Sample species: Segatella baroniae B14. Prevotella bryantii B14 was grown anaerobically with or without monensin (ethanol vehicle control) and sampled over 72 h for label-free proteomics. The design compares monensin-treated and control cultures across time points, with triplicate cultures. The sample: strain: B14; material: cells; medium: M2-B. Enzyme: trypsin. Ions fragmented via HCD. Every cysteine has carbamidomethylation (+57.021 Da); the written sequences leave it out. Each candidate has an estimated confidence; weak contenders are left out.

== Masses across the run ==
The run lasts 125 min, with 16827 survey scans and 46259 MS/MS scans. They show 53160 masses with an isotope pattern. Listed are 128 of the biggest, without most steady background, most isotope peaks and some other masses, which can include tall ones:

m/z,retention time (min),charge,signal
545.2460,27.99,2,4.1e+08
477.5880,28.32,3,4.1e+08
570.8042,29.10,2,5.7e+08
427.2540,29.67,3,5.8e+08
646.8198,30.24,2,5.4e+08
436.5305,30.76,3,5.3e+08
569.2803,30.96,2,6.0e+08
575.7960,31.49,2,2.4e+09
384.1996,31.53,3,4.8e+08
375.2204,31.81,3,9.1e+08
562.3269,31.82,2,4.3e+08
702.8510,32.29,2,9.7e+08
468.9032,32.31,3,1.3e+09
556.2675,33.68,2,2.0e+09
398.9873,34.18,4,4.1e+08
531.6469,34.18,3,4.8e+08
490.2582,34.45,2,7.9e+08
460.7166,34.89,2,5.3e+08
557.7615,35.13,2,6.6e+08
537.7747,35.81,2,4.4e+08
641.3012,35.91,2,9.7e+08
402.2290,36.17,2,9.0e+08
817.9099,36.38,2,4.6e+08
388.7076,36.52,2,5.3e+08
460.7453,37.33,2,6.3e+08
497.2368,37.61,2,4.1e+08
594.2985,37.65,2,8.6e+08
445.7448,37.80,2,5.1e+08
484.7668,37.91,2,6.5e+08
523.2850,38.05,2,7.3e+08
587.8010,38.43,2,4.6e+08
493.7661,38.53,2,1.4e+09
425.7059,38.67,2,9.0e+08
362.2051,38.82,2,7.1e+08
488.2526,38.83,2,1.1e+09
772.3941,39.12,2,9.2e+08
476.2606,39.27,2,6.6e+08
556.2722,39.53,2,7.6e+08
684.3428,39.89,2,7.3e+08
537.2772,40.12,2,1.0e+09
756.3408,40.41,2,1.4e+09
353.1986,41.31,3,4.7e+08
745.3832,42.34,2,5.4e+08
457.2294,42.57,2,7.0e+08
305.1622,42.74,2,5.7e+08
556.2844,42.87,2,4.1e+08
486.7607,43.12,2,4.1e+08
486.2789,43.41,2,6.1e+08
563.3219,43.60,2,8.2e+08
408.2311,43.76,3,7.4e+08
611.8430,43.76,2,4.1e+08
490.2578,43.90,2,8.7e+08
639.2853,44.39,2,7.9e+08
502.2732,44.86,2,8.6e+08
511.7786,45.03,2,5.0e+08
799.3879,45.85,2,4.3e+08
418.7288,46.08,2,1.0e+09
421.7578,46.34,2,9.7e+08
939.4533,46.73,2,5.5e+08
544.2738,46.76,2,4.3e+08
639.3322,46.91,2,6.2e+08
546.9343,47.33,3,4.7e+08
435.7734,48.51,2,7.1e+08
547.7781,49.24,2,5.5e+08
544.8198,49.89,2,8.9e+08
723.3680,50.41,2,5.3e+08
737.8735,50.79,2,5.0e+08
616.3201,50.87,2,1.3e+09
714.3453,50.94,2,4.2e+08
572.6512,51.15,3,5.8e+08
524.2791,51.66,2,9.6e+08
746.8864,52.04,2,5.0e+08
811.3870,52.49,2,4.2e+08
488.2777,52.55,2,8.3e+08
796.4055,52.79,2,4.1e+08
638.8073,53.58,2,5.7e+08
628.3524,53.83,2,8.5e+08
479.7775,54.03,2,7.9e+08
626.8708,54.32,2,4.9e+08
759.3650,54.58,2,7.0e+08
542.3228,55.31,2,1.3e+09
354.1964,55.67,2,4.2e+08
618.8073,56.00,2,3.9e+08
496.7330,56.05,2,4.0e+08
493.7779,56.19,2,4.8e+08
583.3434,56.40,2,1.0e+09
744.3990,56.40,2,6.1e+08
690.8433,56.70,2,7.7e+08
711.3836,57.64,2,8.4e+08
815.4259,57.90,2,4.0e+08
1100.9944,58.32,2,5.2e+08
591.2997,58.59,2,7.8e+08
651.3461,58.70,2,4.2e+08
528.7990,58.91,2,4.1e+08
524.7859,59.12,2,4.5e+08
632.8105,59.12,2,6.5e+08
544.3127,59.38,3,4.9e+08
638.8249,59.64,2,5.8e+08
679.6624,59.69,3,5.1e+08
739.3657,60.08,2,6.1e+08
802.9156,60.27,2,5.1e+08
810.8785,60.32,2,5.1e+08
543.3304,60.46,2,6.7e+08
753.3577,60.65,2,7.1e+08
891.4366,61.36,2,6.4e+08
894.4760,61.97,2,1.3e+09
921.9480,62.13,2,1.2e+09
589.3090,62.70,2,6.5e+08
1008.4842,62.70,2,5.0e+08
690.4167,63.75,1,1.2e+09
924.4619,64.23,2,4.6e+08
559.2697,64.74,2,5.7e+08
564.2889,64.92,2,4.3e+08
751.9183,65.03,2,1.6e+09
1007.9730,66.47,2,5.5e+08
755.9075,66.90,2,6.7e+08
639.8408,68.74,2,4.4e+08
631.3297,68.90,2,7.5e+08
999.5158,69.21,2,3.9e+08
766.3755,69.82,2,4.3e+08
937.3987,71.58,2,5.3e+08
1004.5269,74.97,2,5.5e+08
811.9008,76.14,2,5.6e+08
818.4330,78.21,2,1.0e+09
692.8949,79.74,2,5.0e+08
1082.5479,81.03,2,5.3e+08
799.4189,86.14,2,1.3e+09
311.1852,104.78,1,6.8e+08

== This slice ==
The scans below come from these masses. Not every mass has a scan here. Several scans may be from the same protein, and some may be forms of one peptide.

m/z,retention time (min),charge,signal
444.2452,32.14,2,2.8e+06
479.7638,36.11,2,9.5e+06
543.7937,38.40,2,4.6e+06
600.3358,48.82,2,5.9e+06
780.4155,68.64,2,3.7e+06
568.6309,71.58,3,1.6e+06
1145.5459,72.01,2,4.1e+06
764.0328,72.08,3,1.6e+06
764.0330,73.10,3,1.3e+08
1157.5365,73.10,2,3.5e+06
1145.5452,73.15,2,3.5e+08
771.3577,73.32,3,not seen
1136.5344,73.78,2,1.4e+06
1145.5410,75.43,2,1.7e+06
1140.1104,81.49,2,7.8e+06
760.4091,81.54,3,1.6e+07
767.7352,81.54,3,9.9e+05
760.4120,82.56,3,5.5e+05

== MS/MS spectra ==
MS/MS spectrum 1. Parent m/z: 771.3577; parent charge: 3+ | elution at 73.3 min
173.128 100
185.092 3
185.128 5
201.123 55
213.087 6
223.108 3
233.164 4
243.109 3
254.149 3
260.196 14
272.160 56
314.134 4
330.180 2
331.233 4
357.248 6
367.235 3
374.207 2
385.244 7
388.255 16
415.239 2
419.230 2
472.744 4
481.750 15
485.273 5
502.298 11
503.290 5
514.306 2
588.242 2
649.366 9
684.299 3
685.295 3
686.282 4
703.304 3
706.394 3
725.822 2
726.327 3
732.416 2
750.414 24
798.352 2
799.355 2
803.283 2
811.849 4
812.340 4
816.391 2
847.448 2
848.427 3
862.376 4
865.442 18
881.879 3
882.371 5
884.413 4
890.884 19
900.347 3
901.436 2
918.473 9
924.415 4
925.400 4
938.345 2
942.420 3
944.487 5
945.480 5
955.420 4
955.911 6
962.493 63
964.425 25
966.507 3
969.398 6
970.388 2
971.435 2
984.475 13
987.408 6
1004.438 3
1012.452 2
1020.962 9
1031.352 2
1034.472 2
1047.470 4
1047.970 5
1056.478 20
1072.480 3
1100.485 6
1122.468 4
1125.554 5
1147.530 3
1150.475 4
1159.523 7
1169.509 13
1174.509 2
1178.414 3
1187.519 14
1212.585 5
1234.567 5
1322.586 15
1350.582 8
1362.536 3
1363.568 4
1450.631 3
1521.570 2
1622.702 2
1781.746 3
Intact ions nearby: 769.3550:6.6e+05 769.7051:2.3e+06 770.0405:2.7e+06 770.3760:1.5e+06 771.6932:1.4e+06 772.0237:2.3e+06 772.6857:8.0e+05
Identified fragments: a2 173.128 | int. PD-CO 185.092 | int. AL 185.128 | b2 201.123 | int. PD 213.087 | int. NGA 243.109 | b3-H2O 254.149 | y2 260.196 | b3 272.160 | int. PDT 314.134 | y3 331.233 | a4 357.248 | b4-H2O 367.235 | b4 385.244 | y4 388.255 | int. LFGT 419.230 | y9-H2O^2 472.744 | y9^2 481.750 | y5-NH3 485.273 | y5 502.298 | b5-H2O 514.306 | y6 649.366 | y7 750.414 | y15^2 811.849 | y16^2 862.376 | y8 865.442 | y17-H2O^2 881.879 | y17-NH3^2 882.371 | b9 884.413 | y17^2 890.884 | y9-H2O 944.487 | y18-H2O^2 955.420 | y18-NH3^2 955.911 | y9 962.493 | y18^2 964.425 | b10 971.435 | y19-NH3^2 1012.452 | y19^2 1020.962 | y20-H2O^2 1047.470 | y20-NH3^2 1047.970 | y20^2 1056.478 | b11 1100.485 | y10 1125.554 | a12 1159.523 | b12-H2O 1169.509 | b12 1187.519 | y11 1212.585 | a13 1322.586 | b13 1350.582 | y15 1622.702
What it could be:
- TVALFGTGDSESYPDTFNGALK, carrying a sodium ion in place of a proton (+21.982 Da) at an undetermined site: 0.90
Source protein: Flavodoxin (PBR_2474, D8DZB4, Segatella baroniae)

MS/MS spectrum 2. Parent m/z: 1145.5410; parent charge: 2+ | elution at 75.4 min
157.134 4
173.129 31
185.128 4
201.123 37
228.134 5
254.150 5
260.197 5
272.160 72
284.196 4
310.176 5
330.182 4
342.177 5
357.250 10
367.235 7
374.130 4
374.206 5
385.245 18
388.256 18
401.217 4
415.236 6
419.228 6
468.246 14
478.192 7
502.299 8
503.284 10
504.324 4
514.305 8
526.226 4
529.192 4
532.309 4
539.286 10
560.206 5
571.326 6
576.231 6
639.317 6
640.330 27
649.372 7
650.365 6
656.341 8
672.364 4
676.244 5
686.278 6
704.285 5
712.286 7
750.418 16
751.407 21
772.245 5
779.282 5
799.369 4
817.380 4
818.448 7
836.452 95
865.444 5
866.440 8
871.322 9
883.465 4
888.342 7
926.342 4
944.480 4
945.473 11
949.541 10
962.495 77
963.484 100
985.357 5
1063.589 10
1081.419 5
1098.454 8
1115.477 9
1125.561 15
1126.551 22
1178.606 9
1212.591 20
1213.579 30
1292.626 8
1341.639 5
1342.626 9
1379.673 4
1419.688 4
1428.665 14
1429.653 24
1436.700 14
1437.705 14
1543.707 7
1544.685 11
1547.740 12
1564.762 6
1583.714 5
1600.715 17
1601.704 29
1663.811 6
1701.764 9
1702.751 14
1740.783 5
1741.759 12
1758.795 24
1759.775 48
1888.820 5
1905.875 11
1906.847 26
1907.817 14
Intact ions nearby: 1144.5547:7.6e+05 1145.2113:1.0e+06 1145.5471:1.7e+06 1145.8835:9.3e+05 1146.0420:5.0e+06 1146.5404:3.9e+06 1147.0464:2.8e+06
Against scan 1, the neutral mass is about 21.98 Da lighter. Shared peaks include scan 1's y4, y5, y6, y7, y8, y9, y10 and y11. Moved by the same mass: scan 1's y15 to 1600.715.
Identified fragments: a2 173.129 | b2 201.123 | b3-H2O 254.150 | y2 260.197 | b3 272.160 | int. VAL 284.196 | a4 357.250 | b4-H2O 367.235 | b4 385.245 | y4 388.256 | int. LFGT 419.228 | int. DTFN 478.192 | y5 502.299 | b5-H2O 514.305 | b5 532.309 | b6-H2O 571.326 | y6 649.372 | y7 750.418 | y8 865.444 | y9-H2O 944.480 | y9-NH3 945.473 | y9 962.495 | y10 1125.561 | y11 1212.591 | y12 1341.639 | y13 1428.665 | y14 1543.707 | y15 1600.715 | y16 1701.764 | y17-H2O 1740.783 | y17-NH3 1741.759 | y17 1758.795 | y18-NH3 1888.820
What it could be:
- TVALFGTGDSESYPDTFNGALK: 0.99
Source protein: Flavodoxin (PBR_2474, D8DZB4, Segatella baroniae)

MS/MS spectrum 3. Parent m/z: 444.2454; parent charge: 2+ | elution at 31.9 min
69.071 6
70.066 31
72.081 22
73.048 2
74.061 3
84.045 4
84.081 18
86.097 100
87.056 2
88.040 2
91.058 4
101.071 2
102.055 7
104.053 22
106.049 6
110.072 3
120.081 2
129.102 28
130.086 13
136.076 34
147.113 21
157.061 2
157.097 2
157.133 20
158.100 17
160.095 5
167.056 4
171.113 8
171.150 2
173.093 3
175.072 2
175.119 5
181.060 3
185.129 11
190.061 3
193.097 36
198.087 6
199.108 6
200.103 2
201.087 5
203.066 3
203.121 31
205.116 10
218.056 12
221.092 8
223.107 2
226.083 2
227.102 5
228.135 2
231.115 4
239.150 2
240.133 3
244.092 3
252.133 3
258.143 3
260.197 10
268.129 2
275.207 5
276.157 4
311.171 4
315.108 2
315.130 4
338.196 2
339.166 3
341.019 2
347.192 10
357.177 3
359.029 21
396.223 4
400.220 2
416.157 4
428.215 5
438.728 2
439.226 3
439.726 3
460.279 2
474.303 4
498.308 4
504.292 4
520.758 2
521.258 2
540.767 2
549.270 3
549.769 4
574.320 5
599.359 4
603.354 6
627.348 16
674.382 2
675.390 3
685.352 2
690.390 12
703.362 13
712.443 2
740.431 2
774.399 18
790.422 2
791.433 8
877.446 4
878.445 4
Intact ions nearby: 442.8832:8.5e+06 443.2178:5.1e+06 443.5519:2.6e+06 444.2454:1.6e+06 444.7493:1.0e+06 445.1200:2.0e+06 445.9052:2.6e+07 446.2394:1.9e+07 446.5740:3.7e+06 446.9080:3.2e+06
Identified fragments: E-H2O immonium 84.045 | K-NH3 immonium 84.081 | L/I immonium 86.097 | N immonium 87.056 | E immonium 102.055 | y1-H2O 129.102 | y1-NH3 130.086 | y1 147.113 | a2 157.133 | b2 185.129 | y2-H2O 258.143 | y2 276.157 | int. AEN 315.130 | int. ENI-H2O 339.166 | y3 347.192 | int. ENI 357.177 | a4 400.220 | b4 428.215 | y4 460.279 | y5 574.320 | y6-H2O 685.352 | y6 703.362 | y7 774.399
What it could be:
- IAENIAEK: 0.99
Source protein: Flavodoxin (PBR_2474, D8DZB4, Segatella baroniae)

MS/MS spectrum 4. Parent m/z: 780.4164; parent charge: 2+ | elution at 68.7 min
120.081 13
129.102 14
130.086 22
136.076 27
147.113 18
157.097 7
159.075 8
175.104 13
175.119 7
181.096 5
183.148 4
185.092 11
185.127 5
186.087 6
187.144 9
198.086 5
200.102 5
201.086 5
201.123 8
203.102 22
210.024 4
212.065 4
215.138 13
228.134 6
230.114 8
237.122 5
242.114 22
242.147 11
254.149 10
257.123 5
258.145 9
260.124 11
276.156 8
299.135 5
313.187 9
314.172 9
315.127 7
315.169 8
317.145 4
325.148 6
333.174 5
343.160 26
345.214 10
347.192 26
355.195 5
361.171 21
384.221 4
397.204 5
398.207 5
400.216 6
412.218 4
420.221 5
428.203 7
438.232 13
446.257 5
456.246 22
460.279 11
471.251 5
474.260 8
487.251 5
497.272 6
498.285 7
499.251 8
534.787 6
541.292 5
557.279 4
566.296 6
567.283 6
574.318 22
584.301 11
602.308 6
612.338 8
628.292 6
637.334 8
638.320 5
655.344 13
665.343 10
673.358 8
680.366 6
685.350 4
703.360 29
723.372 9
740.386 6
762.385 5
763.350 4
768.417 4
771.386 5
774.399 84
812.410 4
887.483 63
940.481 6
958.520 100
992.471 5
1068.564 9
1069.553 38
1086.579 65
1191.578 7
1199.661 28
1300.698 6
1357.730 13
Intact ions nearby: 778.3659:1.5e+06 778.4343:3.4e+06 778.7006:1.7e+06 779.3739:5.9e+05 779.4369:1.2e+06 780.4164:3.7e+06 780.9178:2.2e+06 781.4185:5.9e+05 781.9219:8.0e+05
Relative to scan 3, the neutral mass is about 672.34 Da heavier. Recurring here: that scan's y1, y2, y3, y4, y5, y6 and y7.
Identified fragments: y1-H2O 129.102 | y1-NH3 130.086 | y1 147.113 | int. TG 159.075 | b2-H2O 185.092 | int. AI 185.127 | int. TL-CO 187.144 | int. QA 200.102 | int. AE 201.086 | b2 203.102 | int. TL 215.138 | int. NI 228.134 | b3-H2O 242.114 | int. LQ 242.147 | y2-H2O 258.145 | b3 260.124 | y2 276.156 | int. LQA 313.187 | int. IAE 314.172 | int. AEN 315.127 | a4 333.174 | b4-H2O 343.160 | y3 347.192 | b4 361.171 | int. QAIA 384.221 | int. GTLQ 400.216 | a5 446.257 | b5-H2O 456.246 | y4 460.279 | y9-NH3^2 471.251 | b5 474.260 | y10-H2O^2 534.787 | y5 574.318 | b6-H2O 584.301 | b6 602.308 | b7-H2O 655.344 | y6-H2O 685.350 | y6 703.360 | b8-H2O 768.417 | y7 774.399 | y8 887.483 | y9 958.520 | y10-H2O 1068.564 | y10-NH3 1069.553 | y10 1086.579 | y11 1199.661 | y12 1300.698 | y13 1357.730
What it could be:
- TTGTLQAIAENIAEK: 0.99
Source protein: Flavodoxin (PBR_2474, D8DZB4, Segatella baroniae)

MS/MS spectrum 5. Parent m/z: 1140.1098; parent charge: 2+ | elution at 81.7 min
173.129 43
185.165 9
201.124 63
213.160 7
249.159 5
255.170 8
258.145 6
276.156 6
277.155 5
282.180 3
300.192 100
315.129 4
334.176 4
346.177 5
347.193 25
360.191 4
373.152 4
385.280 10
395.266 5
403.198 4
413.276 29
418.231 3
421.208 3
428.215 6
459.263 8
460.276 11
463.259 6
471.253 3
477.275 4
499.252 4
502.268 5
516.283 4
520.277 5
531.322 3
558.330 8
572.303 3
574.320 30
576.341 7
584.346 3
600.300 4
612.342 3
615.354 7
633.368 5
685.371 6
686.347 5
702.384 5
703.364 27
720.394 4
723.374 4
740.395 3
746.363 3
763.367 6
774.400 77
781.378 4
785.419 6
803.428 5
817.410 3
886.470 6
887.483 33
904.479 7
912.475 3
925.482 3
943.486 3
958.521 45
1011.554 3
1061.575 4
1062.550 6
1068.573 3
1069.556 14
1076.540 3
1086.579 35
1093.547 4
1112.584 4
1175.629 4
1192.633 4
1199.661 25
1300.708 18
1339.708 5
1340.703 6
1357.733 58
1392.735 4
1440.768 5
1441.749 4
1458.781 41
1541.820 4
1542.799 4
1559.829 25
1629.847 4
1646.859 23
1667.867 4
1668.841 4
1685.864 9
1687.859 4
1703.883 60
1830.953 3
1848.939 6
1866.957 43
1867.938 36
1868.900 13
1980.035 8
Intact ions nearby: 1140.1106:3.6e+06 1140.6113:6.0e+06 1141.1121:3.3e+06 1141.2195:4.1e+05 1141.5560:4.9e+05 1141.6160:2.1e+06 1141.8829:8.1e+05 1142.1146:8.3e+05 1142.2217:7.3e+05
Relative to scan 4, the neutral mass is about 719.39 Da heavier. Recurring here: scan 4's y6, y7, y8, y9, y10, y11, y12 and y13.
Identified fragments: a2 173.129 | int. VI-CO 185.165 | b2 201.124 | int. VI 213.160 | int. IY-CO 249.159 | y2-H2O 258.145 | y2 276.156 | int. IY 277.155 | b3-H2O 282.180 | b3 300.192 | int. AEN 315.129 | int. IYG 334.176 | y3 347.193 | a4 385.280 | b4-H2O 395.266 | b4 413.276 | int. IYGS 421.208 | int. IAEN 428.215 | y4 460.276 | b5-H2O 558.330 | y5 574.320 | b5 576.341 | b6-H2O 615.354 | b7-H2O 702.384 | y6 703.364 | b7 720.394 | y7 774.400 | b8-H2O 803.428 | y8 887.483 | b9-H2O 904.479 | y9 958.521 | b11-H2O 1062.550 | y10-H2O 1068.573 | y10-NH3 1069.556 | y10 1086.579 | b12-H2O 1175.629 | y11 1199.661 | y12 1300.708 | y13-NH3 1340.703 | y13 1357.733 | b14 1392.735 | y14-H2O 1440.768 | y14-NH3 1441.749 | y14 1458.781 | y15-H2O 1541.820 | y15-NH3 1542.799 | y15 1559.829 | y16-NH3 1629.847 | y16 1646.859 | y17-H2O 1685.864 | y17 1703.883 | y18-H2O 1848.939 | y18 1866.957 | y19 1980.035
What it could be:
- TVVIYGSTTGTLQAIAENIAEK: 0.99
Source protein: Flavodoxin (PBR_2474, D8DZB4, Segatella baroniae)

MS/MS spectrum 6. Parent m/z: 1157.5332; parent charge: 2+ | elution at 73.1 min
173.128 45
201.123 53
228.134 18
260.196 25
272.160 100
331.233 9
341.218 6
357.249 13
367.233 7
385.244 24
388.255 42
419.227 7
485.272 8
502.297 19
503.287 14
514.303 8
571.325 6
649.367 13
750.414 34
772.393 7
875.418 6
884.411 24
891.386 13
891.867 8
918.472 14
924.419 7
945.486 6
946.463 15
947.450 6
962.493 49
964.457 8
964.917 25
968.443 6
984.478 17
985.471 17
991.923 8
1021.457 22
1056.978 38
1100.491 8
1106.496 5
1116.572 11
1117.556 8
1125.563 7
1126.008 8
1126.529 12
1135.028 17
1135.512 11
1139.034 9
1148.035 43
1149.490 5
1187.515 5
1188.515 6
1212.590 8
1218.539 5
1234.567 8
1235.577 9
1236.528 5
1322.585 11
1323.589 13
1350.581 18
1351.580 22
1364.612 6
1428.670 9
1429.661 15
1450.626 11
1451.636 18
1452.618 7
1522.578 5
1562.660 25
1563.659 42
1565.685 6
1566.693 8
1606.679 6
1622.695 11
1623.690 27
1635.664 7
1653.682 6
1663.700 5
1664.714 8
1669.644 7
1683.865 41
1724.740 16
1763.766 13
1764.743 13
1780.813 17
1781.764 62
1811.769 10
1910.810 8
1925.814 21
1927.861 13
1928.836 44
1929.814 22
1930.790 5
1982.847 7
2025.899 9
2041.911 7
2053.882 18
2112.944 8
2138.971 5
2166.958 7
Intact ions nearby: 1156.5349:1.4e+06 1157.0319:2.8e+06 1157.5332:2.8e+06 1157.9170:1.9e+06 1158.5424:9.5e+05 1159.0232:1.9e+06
Against scan 2, this peptide measures about 23.98 Da heavier. Shared peaks include that scan's y4, y5, y6, y7, y9, y10, y11 and y13.
Identified fragments: a2 173.128 | b2 201.123 | y2 260.196 | b3 272.160 | y3 331.233 | a4 357.249 | b4-H2O 367.233 | b4 385.244 | y4 388.255 | int. LFGT 419.227 | y5-NH3 485.272 | y5 502.297 | b5-H2O 514.303 | b6-H2O 571.325 | y6 649.367 | y7 750.414 | y17^2 891.867 | y9 962.493 | y10 1125.563 | y11 1212.590 | y13 1428.670 | y18 1929.814
What it could be:
- TVALFGTGDSESYPDTFNGALK with an aluminium ion in place of three protons (+23.958 Da) (unlocalised): 0.90
Source protein: Flavodoxin (PBR_2474, D8DZB4, Segatella baroniae)

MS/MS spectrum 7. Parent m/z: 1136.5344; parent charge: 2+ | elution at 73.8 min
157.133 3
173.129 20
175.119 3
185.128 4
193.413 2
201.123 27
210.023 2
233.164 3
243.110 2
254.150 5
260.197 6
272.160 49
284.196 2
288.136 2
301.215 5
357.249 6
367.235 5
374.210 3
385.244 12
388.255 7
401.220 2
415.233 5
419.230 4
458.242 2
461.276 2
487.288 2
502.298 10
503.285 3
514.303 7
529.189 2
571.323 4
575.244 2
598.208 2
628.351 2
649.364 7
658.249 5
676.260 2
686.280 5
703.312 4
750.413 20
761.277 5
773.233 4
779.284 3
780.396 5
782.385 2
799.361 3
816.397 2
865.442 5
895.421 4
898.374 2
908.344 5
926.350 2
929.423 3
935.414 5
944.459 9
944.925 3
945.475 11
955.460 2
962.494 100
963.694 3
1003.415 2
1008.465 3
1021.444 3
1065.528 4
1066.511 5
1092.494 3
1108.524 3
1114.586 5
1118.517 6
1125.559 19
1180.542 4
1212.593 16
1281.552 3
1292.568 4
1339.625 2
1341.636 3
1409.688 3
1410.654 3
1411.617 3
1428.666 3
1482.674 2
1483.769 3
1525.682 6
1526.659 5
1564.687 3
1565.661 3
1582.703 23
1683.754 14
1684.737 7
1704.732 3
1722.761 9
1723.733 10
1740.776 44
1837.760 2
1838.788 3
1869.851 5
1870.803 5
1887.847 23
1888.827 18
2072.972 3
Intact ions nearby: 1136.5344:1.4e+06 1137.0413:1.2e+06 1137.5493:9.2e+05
Against scan 2, the neutral mass is about 18.01 Da lighter. The peaks in common include that scan's y6, y7, y8, y9, y10, y11, y12 and y13. Shifted by that mass: scan 2's y14 to 1525.682, y15 to 1582.703, y16 to 1683.754, y17 to 1740.776.
Identified fragments: int. AL-CO 157.133 | a2 173.129 | int. AL 185.128 | b2 201.123 | int. NGA 243.110 | b3-H2O 254.150 | y2 260.197 | b3 272.160 | int. VAL 284.196 | a4 357.249 | b4-H2O 367.235 | b4 385.244 | y4 388.255 | int. LFGT 419.230 | y5 502.298 | b5-H2O 514.303 | b6-H2O 571.323 | int. PDTFN 575.244 | y6 649.364 | y7 750.413 | y8 865.442 | y18-H2O^2 935.414 | y9-NH3 945.475 | y9 962.494 | y10-NH3 1108.524 | y10 1125.559 | y11 1212.593 | b13-H2O 1292.568 | y12 1341.636 | y13-H2O 1410.654 | y13 1428.666 | y14 1525.682 | y15-H2O 1564.687 | y15 1582.703 | y16 1683.754 | y17-H2O 1722.761 | y17-NH3 1723.733 | y17 1740.776 | y18-NH3 1870.803 | y18 1887.847
What it could be:
- TVALFGTGD[-18.0106]SESYPDTFNGALK: 0.80
- TVALFGTGDS[-18.0106]ESYPDTFNGALK: 0.05
Same sequence; the site is what is uncertain.
Source protein: Flavodoxin (PBR_2474, D8DZB4, Segatella baroniae)

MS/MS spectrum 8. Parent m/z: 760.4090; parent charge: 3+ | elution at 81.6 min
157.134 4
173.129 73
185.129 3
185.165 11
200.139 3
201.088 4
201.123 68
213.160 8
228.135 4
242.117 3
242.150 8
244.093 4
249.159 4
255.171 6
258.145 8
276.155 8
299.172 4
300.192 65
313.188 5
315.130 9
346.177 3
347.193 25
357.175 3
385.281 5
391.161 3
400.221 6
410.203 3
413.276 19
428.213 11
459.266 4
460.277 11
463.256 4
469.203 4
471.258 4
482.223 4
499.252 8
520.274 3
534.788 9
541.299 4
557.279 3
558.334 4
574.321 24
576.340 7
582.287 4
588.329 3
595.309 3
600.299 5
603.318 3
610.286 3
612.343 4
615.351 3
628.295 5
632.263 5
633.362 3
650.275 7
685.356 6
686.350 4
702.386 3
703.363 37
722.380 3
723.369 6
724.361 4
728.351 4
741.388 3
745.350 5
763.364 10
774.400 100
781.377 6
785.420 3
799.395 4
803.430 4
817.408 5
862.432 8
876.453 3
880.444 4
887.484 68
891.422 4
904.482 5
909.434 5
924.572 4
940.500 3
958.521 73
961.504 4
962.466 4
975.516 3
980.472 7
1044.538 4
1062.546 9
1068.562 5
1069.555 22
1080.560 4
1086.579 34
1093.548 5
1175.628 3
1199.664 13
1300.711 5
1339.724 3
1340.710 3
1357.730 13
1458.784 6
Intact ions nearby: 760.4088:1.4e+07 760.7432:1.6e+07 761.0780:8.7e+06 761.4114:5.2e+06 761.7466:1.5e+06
Same neutral mass as scan 5, in a different charge state and at about the same time. Shared peaks include that scan's y7, y8, y9, y10, y11, y12, y13 and y14.
Identified fragments: int. AI-CO 157.134 | a2 173.129 | int. AI 185.129 | int. VI-CO 185.165 | int. NI-CO 200.139 | int. AE 201.088 | b2 201.123 | int. VI 213.160 | int. NI 228.135 | int. LQ 242.150 | int. EN 244.093 | y2-H2O 258.145 | y2 276.155 | int. NIA 299.172 | b3 300.192 | int. LQA 313.188 | int. AEN 315.130 | y3 347.193 | int. ENI 357.175 | a4 385.281 | int. GTLQ 400.221 | b4 413.276 | int. IAEN 428.213 | y4 460.277 | y10-H2O^2 534.788 | b5-H2O 558.334 | y5 574.321 | b5 576.340 | b6-H2O 615.351 | b6 633.362 | y6-H2O 685.356 | b7-H2O 702.386 | y6 703.363 | y7 774.400 | b8-H2O 803.430 | y8 887.484 | b9-H2O 904.482 | y9 958.521 | b10-H2O 961.504 | b11-H2O 1062.546 | y10-H2O 1068.562 | y10-NH3 1069.555 | b11 1080.560 | y10 1086.579 | b12-H2O 1175.628 | y11 1199.664 | y12 1300.711 | y13-H2O 1339.724 | y13-NH3 1340.710 | y13 1357.730 | y14 1458.784
What it could be:
- TVVIYGSTTGTLQAIAENIAEK: 0.99
Source protein: Flavodoxin (PBR_2474, D8DZB4, Segatella baroniae)

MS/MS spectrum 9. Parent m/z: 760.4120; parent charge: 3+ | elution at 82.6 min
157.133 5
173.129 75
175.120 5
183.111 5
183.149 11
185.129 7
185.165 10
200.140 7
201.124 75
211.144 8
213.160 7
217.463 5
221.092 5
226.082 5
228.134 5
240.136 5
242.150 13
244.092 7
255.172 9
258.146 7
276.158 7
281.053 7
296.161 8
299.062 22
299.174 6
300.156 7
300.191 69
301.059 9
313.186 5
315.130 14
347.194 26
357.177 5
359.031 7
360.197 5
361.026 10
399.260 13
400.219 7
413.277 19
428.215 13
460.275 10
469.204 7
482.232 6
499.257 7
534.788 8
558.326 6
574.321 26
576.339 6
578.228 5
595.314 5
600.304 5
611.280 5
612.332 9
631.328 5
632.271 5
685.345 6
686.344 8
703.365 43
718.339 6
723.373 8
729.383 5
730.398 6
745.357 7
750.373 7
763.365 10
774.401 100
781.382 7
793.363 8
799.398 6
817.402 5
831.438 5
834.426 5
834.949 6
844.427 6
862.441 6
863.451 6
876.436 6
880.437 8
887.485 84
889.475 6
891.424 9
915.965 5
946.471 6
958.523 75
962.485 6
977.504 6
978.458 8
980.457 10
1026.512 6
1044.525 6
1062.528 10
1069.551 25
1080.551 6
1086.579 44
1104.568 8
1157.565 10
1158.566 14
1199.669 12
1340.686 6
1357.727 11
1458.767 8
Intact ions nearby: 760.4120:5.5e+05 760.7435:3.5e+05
Same precursor as scan 8. The peaks in common include scan 8's y6, y7, y8, y9, y10, y11, y13 and y14.
Identified fragments: int. AI-CO 157.133 | a2 173.129 | b2-H2O 183.111 | int. AI 185.129 | int. VI-CO 185.165 | int. NI-CO 200.140 | b2 201.124 | int. VI 213.160 | int. YG 221.092 | int. EN-H2O 226.082 | int. NI 228.134 | int. LQ 242.150 | int. EN 244.092 | y2-H2O 258.146 | y2 276.158 | int. NIA 299.174 | b3 300.191 | int. LQA 313.186 | int. AEN 315.130 | y3 347.194 | int. ENI 357.177 | int. GTLQ 400.219 | b4 413.277 | int. IAEN 428.215 | y4 460.275 | y10-H2O^2 534.788 | b5-H2O 558.326 | y5 574.321 | b5 576.339 | y6-H2O 685.345 | y6-NH3 686.344 | y6 703.365 | y7 774.401 | y8 887.485 | y9 958.523 | y10-NH3 1069.551 | b11 1080.551 | y10 1086.579 | y11 1199.669 | y13 1357.727 | y14 1458.767
What it could be:
- TVVIYGSTTGTLQAIAENIAEK: 0.99
Source protein: Flavodoxin (PBR_2474, D8DZB4, Segatella baroniae)

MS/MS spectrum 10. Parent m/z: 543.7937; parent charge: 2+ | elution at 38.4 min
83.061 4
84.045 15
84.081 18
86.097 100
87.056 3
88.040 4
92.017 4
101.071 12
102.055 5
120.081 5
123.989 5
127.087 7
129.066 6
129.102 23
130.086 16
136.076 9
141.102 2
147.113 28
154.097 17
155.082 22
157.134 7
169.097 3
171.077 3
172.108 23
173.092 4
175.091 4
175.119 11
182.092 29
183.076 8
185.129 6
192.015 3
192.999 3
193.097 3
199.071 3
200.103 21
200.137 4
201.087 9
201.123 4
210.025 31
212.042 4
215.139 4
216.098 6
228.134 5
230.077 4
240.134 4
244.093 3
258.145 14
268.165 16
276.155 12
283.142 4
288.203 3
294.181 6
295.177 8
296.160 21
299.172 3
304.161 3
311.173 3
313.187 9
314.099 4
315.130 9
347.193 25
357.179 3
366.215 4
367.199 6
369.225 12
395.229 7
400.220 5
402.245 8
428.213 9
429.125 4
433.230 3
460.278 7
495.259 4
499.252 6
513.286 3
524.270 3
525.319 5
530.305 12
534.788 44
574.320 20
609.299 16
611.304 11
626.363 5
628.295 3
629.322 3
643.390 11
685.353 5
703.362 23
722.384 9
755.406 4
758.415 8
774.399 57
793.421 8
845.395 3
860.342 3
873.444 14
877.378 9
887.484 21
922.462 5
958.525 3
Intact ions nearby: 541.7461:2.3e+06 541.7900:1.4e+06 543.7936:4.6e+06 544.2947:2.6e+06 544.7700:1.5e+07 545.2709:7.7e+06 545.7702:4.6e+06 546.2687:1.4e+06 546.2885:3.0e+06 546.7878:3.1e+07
Compared with scan 3, this peptide measures about 199.10 Da heavier. Recurring here: scan 3's y1, y2, y3, y4, y5, y6 and y7.
Identified fragments: E-H2O immonium 84.045 | K-NH3 immonium 84.081 | L/I immonium 86.097 | N immonium 87.056 | a1 101.071 | E immonium 102.055 | y1-H2O 129.102 | y1-NH3 130.086 | y1 147.113 | int. AI-CO 157.134 | a2 172.108 | int. AE-CO 173.092 | b2-H2O 182.092 | b2-NH3 183.076 | int. AI 185.129 | b2 200.103 | int. AE 201.087 | int. EN-CO 216.098 | int. NI 228.134 | int. EN 244.093 | y2-H2O 258.145 | y2 276.155 | b3-H2O 295.177 | b3-NH3 296.160 | int. NIA 299.172 | b3 313.187 | int. AEN 315.130 | y3 347.193 | int. ENI 357.179 | b4-H2O 366.215 | b4-NH3 367.199 | int. IAEN 428.213 | y4 460.278 | b5-H2O 495.259 | prec-H2O^2 534.788 | y5 574.320 | b6-H2O 609.299 | y6-H2O 685.353 | y6 703.362 | b7-H2O 722.384 | y7 774.399 | b8-H2O 793.421 | y8 887.484 | b9-H2O 922.462 | y9 958.525
What it could be:
- QAIAENIAEK: 0.99
Source protein: Flavodoxin (PBR_2474, D8DZB4, Segatella baroniae)

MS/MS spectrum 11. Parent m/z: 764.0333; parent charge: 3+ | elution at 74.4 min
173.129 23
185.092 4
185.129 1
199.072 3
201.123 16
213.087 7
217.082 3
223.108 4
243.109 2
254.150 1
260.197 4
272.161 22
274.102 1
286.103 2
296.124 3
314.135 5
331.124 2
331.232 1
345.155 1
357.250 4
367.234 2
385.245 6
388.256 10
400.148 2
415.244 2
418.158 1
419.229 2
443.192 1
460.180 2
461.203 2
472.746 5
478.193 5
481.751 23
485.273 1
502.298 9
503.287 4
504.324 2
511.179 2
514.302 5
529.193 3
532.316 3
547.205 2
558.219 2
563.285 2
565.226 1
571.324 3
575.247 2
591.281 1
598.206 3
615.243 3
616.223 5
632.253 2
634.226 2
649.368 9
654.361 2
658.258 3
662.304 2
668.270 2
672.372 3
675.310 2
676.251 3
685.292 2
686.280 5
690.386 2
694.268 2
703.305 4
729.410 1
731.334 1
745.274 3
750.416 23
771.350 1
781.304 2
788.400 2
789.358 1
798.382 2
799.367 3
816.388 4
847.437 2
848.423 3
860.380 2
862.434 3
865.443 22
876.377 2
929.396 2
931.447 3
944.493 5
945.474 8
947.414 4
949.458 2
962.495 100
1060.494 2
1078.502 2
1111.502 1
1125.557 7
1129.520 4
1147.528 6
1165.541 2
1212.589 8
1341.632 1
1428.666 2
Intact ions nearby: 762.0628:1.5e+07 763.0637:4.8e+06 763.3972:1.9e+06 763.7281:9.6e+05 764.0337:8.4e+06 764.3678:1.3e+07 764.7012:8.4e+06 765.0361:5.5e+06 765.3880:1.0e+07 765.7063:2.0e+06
Same neutral mass as scan 2, in a different charge state. The peaks in common include scan 2's y6, y7, y8, y9, y10, y11, y12 and y13.
Identified fragments: a2 173.129 | int. PD-CO 185.092 | int. AL 185.129 | int. SE-H2O 199.072 | b2 201.123 | int. PD 213.087 | int. SE 217.082 | int. NGA 243.109 | b3-H2O 254.150 | y2 260.197 | b3 272.161 | int. TGD 274.102 | int. PDT-H2O 296.124 | int. PDT 314.135 | int. GTGD 331.124 | y3 331.232 | a4 357.250 | b4-H2O 367.234 | b4 385.245 | y4 388.256 | int. LFGT 419.229 | int. PDTF 461.203 | y9-H2O^2 472.746 | int. DTFN 478.193 | y9^2 481.751 | y5-NH3 485.273 | y5 502.298 | b5-H2O 514.302 | b5 532.316 | y10^2 563.285 | b6-H2O 571.324 | int. PDTFN 575.247 | y6 649.368 | b7-H2O 672.372 | b7 690.386 | y7 750.416 | y8-H2O 847.437 | y8-NH3 848.423 | b9 862.434 | y8 865.443 | b10-H2O 931.447 | y9-H2O 944.493 | y9-NH3 945.474 | b10 949.458 | y9 962.495 | b11-H2O 1060.494 | b11 1078.502 | y10 1125.557 | b12-H2O 1147.528 | b12 1165.541 | y11 1212.589 | y12 1341.632 | y13 1428.666
What it could be:
- TVALFGTGDSESYPDTFNGALK: 0.99
Source protein: Flavodoxin (PBR_2474, D8DZB4, Segatella baroniae)

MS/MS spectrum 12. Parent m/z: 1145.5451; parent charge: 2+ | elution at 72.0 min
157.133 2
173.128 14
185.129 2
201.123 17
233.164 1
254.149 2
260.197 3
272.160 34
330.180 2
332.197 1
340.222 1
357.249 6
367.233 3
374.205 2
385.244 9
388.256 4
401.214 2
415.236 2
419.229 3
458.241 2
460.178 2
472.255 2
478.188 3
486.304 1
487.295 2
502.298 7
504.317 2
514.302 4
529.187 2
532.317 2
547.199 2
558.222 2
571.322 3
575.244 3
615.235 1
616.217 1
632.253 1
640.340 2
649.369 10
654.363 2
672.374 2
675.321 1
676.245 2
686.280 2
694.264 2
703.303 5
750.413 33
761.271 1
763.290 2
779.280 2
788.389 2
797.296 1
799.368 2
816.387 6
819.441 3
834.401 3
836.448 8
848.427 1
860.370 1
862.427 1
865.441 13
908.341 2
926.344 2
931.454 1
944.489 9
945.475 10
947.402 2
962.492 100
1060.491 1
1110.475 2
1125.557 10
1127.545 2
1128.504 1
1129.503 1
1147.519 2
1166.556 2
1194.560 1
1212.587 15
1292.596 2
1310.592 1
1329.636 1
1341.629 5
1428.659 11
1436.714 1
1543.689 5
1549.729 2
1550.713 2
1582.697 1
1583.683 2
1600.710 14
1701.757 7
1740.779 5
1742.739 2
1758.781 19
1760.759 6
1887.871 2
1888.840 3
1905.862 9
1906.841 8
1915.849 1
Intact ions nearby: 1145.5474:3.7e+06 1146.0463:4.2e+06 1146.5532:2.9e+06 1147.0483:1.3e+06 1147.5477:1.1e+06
The same neutral mass as scan 11, in a different charge state, but 2 min earlier. The peaks in common include scan 11's y6, y7, y8, y9, y10, y11, y12 and y13.
Identified fragments: int. AL-CO 157.133 | a2 173.128 | int. AL 185.129 | b2 201.123 | b3-H2O 254.149 | y2 260.197 | b3 272.160 | int. ALF 332.197 | a4 357.249 | b4-H2O 367.233 | b4 385.244 | y4 388.256 | int. LFGT 419.229 | y5 502.298 | a5 504.317 | b5-H2O 514.302 | b5 532.317 | b6-H2O 571.322 | int. PDTFN 575.244 | y6 649.369 | b7-H2O 672.374 | y7 750.413 | b9 862.427 | y8 865.441 | b10-H2O 931.454 | y9-H2O 944.489 | y9-NH3 945.475 | y9 962.492 | b11-H2O 1060.491 | y10 1125.557 | b12-H2O 1147.519 | y11 1212.587 | b13-H2O 1310.592 | y12 1341.629 | y13 1428.659 | y14 1543.689 | y15-H2O 1582.697 | y15-NH3 1583.683 | y15 1600.710 | y16 1701.757 | y17-H2O 1740.779 | y17 1758.781 | y18 1905.862
What it could be:
- TVALFGTGDSESYPDTFNGALK: 0.99
Source protein: Flavodoxin (PBR_2474, D8DZB4, Segatella baroniae)

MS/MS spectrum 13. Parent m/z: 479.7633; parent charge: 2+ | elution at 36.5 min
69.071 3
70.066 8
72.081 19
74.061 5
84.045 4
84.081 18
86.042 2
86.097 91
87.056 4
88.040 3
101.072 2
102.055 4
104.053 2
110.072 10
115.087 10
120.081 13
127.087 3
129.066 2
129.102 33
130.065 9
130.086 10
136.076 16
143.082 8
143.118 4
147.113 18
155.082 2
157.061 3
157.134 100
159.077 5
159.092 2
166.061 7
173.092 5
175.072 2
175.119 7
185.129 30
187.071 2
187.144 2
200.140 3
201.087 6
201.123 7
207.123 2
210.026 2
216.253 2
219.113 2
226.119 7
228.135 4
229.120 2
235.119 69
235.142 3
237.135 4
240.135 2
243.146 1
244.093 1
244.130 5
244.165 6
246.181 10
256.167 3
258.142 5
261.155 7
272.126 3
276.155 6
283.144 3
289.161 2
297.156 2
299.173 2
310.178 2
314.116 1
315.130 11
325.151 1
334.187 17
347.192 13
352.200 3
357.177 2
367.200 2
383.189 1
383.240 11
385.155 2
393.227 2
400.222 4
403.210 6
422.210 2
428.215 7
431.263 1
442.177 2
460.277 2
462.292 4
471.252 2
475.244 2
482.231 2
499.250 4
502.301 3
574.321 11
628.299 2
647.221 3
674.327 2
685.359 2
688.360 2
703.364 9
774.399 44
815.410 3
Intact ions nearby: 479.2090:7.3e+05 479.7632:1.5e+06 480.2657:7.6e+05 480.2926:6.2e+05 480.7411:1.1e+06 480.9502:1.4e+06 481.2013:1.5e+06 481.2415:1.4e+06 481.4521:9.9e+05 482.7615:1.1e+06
Compared with scan 3, the neutral mass is about 71.04 Da heavier. Shared peaks include that scan's y1, y2, y3, y4, y5, y6 and y7. Shifted by that mass: that scan's b2 to 256.167 (b3 here), b4 to 499.250 (b5 here).
Identified fragments: E-H2O immonium 84.045 | K-NH3 immonium 84.081 | L/I immonium 86.097 | N immonium 87.056 | E immonium 102.055 | y1-H2O 129.102 | y1-NH3 130.086 | y1 147.113 | a2 157.134 | int. AE-CO 173.092 | b2 185.129 | int. NI-CO 200.140 | int. AE 201.087 | int. NI 228.135 | int. EN 244.093 | b3 256.167 | y2-H2O 258.142 | y2 276.155 | int. NIA 299.173 | int. AEN 315.130 | y3 347.192 | int. ENI 357.177 | b4-H2O 367.200 | int. IAEN 428.215 | y4 460.277 | prec-NH3^2 471.252 | b5 499.250 | y5 574.321 | y6-H2O 685.359 | y6 703.364 | y7 774.399
What it could be:
- AIAENIAEK: 0.99
Source protein: Flavodoxin (PBR_2474, D8DZB4, Segatella baroniae)

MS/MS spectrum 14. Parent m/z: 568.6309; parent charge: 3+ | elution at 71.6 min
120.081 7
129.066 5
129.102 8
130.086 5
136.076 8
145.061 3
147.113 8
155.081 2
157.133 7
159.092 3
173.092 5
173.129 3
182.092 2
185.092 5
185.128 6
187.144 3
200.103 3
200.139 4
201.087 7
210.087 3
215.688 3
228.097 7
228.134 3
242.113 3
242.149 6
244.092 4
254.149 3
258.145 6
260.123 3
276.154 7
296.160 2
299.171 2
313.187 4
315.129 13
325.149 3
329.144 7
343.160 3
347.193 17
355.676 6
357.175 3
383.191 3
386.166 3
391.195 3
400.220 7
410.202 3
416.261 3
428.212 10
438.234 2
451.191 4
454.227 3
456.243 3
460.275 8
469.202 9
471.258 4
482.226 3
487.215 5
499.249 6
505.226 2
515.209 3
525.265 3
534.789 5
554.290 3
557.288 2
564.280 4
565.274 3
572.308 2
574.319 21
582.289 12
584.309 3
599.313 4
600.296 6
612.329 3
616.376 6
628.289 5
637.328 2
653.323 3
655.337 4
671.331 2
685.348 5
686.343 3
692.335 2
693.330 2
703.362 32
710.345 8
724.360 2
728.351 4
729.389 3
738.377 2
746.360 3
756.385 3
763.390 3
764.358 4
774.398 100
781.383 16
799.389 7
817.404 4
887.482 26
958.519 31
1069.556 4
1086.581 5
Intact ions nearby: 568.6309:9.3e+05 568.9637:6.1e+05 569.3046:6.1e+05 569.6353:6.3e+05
Compared with scan 4, the neutral mass is about 144.05 Da heavier. Recurring here: scan 4's y3, y4, y5, y6, y7, y8, y9 and y10. Moved by the same mass: scan 4's b4 to 505.226 (b6 here), b6 to 746.360 (b8 here).
Identified fragments: y1-H2O 129.102 | y1-NH3 130.086 | b2 145.061 | y1 147.113 | int. AI-CO 157.133 | int. AE-CO 173.092 | int. AI 185.128 | int. QA 200.103 | int. NI-CO 200.139 | int. AE 201.087 | b3-H2O 228.097 | int. NI 228.134 | int. TTG-H2O 242.113 | int. LQ 242.149 | int. EN 244.092 | y2-H2O 258.145 | int. TTG 260.123 | y2 276.154 | int. NIA 299.171 | int. LQA 313.187 | int. AEN 315.129 | b4-H2O 329.144 | y3 347.193 | int. ENI 357.175 | b5-H2O 386.166 | int. GTLQ 400.220 | int. IAEN 428.212 | y4 460.275 | b6-H2O 487.215 | b6 505.226 | y10-H2O^2 534.789 | y5-NH3 557.288 | y5 574.319 | b7-H2O 600.296 | y6-H2O 685.348 | y6 703.362 | b8-H2O 728.351 | b8 746.360 | y7-H2O 756.385 | y7 774.398 | b9-H2O 799.389 | b9 817.404 | y8 887.482 | y9 958.519 | y10-NH3 1069.556 | y10 1086.581
What it could be:
- GSTTGTLQAIAENIAEK: 0.99
Source protein: Flavodoxin (PBR_2474, D8DZB4, Segatella baroniae)

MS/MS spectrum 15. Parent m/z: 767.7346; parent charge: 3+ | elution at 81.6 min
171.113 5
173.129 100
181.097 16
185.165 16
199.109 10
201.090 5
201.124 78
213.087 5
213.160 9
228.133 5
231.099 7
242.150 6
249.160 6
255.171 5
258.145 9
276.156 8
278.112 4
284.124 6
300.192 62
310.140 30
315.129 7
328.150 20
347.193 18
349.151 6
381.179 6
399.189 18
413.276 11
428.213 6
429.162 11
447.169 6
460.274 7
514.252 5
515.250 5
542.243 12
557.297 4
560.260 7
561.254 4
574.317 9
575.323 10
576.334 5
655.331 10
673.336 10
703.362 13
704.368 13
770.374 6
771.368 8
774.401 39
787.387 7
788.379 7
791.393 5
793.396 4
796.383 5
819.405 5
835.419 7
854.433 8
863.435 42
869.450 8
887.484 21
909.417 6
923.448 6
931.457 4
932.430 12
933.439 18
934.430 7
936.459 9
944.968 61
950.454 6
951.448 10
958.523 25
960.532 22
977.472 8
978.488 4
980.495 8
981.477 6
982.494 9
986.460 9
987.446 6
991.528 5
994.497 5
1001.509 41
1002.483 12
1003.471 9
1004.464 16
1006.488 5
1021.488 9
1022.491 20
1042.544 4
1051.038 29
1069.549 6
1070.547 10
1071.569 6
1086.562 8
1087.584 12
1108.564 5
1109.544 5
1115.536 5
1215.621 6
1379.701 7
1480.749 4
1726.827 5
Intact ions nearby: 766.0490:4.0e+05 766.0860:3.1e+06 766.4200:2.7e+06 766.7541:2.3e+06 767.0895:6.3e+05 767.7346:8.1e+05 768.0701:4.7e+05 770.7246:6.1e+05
Identified fragments: none
What it could be: unknown

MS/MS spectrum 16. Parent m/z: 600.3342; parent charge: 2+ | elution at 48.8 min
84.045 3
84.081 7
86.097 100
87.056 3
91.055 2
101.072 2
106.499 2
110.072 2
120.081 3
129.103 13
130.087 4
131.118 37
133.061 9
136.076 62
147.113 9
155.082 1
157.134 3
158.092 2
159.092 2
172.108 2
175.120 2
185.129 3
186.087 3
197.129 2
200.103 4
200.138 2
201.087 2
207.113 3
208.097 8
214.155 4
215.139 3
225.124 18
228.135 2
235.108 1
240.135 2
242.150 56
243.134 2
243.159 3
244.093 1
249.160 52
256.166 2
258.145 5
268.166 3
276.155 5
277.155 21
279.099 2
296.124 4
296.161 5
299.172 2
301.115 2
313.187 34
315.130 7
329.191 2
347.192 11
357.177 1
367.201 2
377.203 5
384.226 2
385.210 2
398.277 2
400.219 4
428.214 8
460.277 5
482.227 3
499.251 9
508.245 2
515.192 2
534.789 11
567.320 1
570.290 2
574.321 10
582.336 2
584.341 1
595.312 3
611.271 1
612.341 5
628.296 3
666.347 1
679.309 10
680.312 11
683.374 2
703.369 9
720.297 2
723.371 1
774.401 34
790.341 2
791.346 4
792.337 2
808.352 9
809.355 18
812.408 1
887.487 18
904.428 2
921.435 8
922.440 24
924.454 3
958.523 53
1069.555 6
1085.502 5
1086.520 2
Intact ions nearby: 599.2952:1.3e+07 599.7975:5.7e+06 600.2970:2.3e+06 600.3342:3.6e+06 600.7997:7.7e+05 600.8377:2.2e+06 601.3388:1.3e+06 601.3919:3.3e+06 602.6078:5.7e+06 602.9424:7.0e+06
Against scan 10, the neutral mass is about 113.08 Da heavier. Shared peaks include that scan's y2, y3, y4, y5, y6, y7, y8 and y9. Shifted by that mass: that scan's b2 to 313.187 (b3 here).
Identified fragments: E-H2O immonium 84.045 | K-NH3 immonium 84.081 | L/I immonium 86.097 | N immonium 87.056 | Q immonium 101.072 | y1-H2O 129.103 | y1-NH3 130.087 | y1 147.113 | int. AI-CO 157.134 | int. QA-CO 172.108 | int. AI 185.129 | int. QA 200.103 | int. NI-CO 200.138 | int. AE 201.087 | a2 214.155 | b2-NH3 225.124 | int. NI 228.135 | b2 242.150 | int. EN 244.093 | int. AIA 256.166 | y2-H2O 258.145 | y2 276.155 | b3-NH3 296.161 | int. NIA 299.172 | b3 313.187 | int. AEN 315.130 | y3 347.192 | int. ENI 357.177 | int. QAIA 384.226 | int. AIAE 385.210 | int. IAEN 428.214 | y4 460.277 | y10-H2O^2 534.789 | y5 574.321 | y6 703.369 | b7-NH3 723.371 | y7 774.401 | y8 887.487 | y9 958.523 | y10-NH3 1069.555
What it could be:
- LQAIAENIAEK: 0.99
Source protein: Flavodoxin (PBR_2474, D8DZB4, Segatella baroniae)

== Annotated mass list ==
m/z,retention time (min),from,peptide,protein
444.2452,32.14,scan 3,IAENIAEK,Flavodoxin (D8DZB4)
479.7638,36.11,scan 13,AIAENIAEK,Flavodoxin (D8DZB4)
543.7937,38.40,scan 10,QAIAENIAEK,Flavodoxin (D8DZB4)
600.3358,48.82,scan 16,LQAIAENIAEK,Flavodoxin (D8DZB4)
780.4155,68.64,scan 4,TTGTLQAIAENIAEK,Flavodoxin (D8DZB4)
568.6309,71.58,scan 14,GSTTGTLQAIAENIAEK,Flavodoxin (D8DZB4)
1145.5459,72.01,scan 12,TVALFGTGDSESYPDTFNGALK,Flavodoxin (D8DZB4)
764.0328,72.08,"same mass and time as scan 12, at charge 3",TVALFGTGDSESYPDTFNGALK,Flavodoxin (D8DZB4)
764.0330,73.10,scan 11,TVALFGTGDSESYPDTFNGALK,Flavodoxin (D8DZB4)
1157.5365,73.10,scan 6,"TVALFGTGDSESYPDTFNGALK plus an aluminium ion in place of three protons (+23.958 Da), site not determined",Flavodoxin (D8DZB4)
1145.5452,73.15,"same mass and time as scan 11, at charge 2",TVALFGTGDSESYPDTFNGALK,Flavodoxin (D8DZB4)
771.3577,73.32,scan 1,"TVALFGTGDSESYPDTFNGALK plus a sodium ion in place of a proton (+21.982 Da), site not determined",Flavodoxin (D8DZB4)
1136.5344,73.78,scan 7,TVALFGTGD[-18.0106]SESYPDTFNGALK (site uncertain),Flavodoxin (D8DZB4)
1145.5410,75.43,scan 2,TVALFGTGDSESYPDTFNGALK,Flavodoxin (D8DZB4)
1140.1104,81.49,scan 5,TVVIYGSTTGTLQAIAENIAEK,Flavodoxin (D8DZB4)
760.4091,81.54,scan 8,TVVIYGSTTGTLQAIAENIAEK,Flavodoxin (D8DZB4)
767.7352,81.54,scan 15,not assigned,-
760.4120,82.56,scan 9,TVVIYGSTTGTLQAIAENIAEK,Flavodoxin (D8DZB4)

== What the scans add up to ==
- Scans 1, 2, 3, 4, 5, 6, 7, 8, 9, 10, 11, 12, 13, 14 and 16: 8 peptides of Flavodoxin (PBR_2474, D8DZB4, Segatella baroniae). These scans cover residues 4-25 and 79-100 of its 164 residues.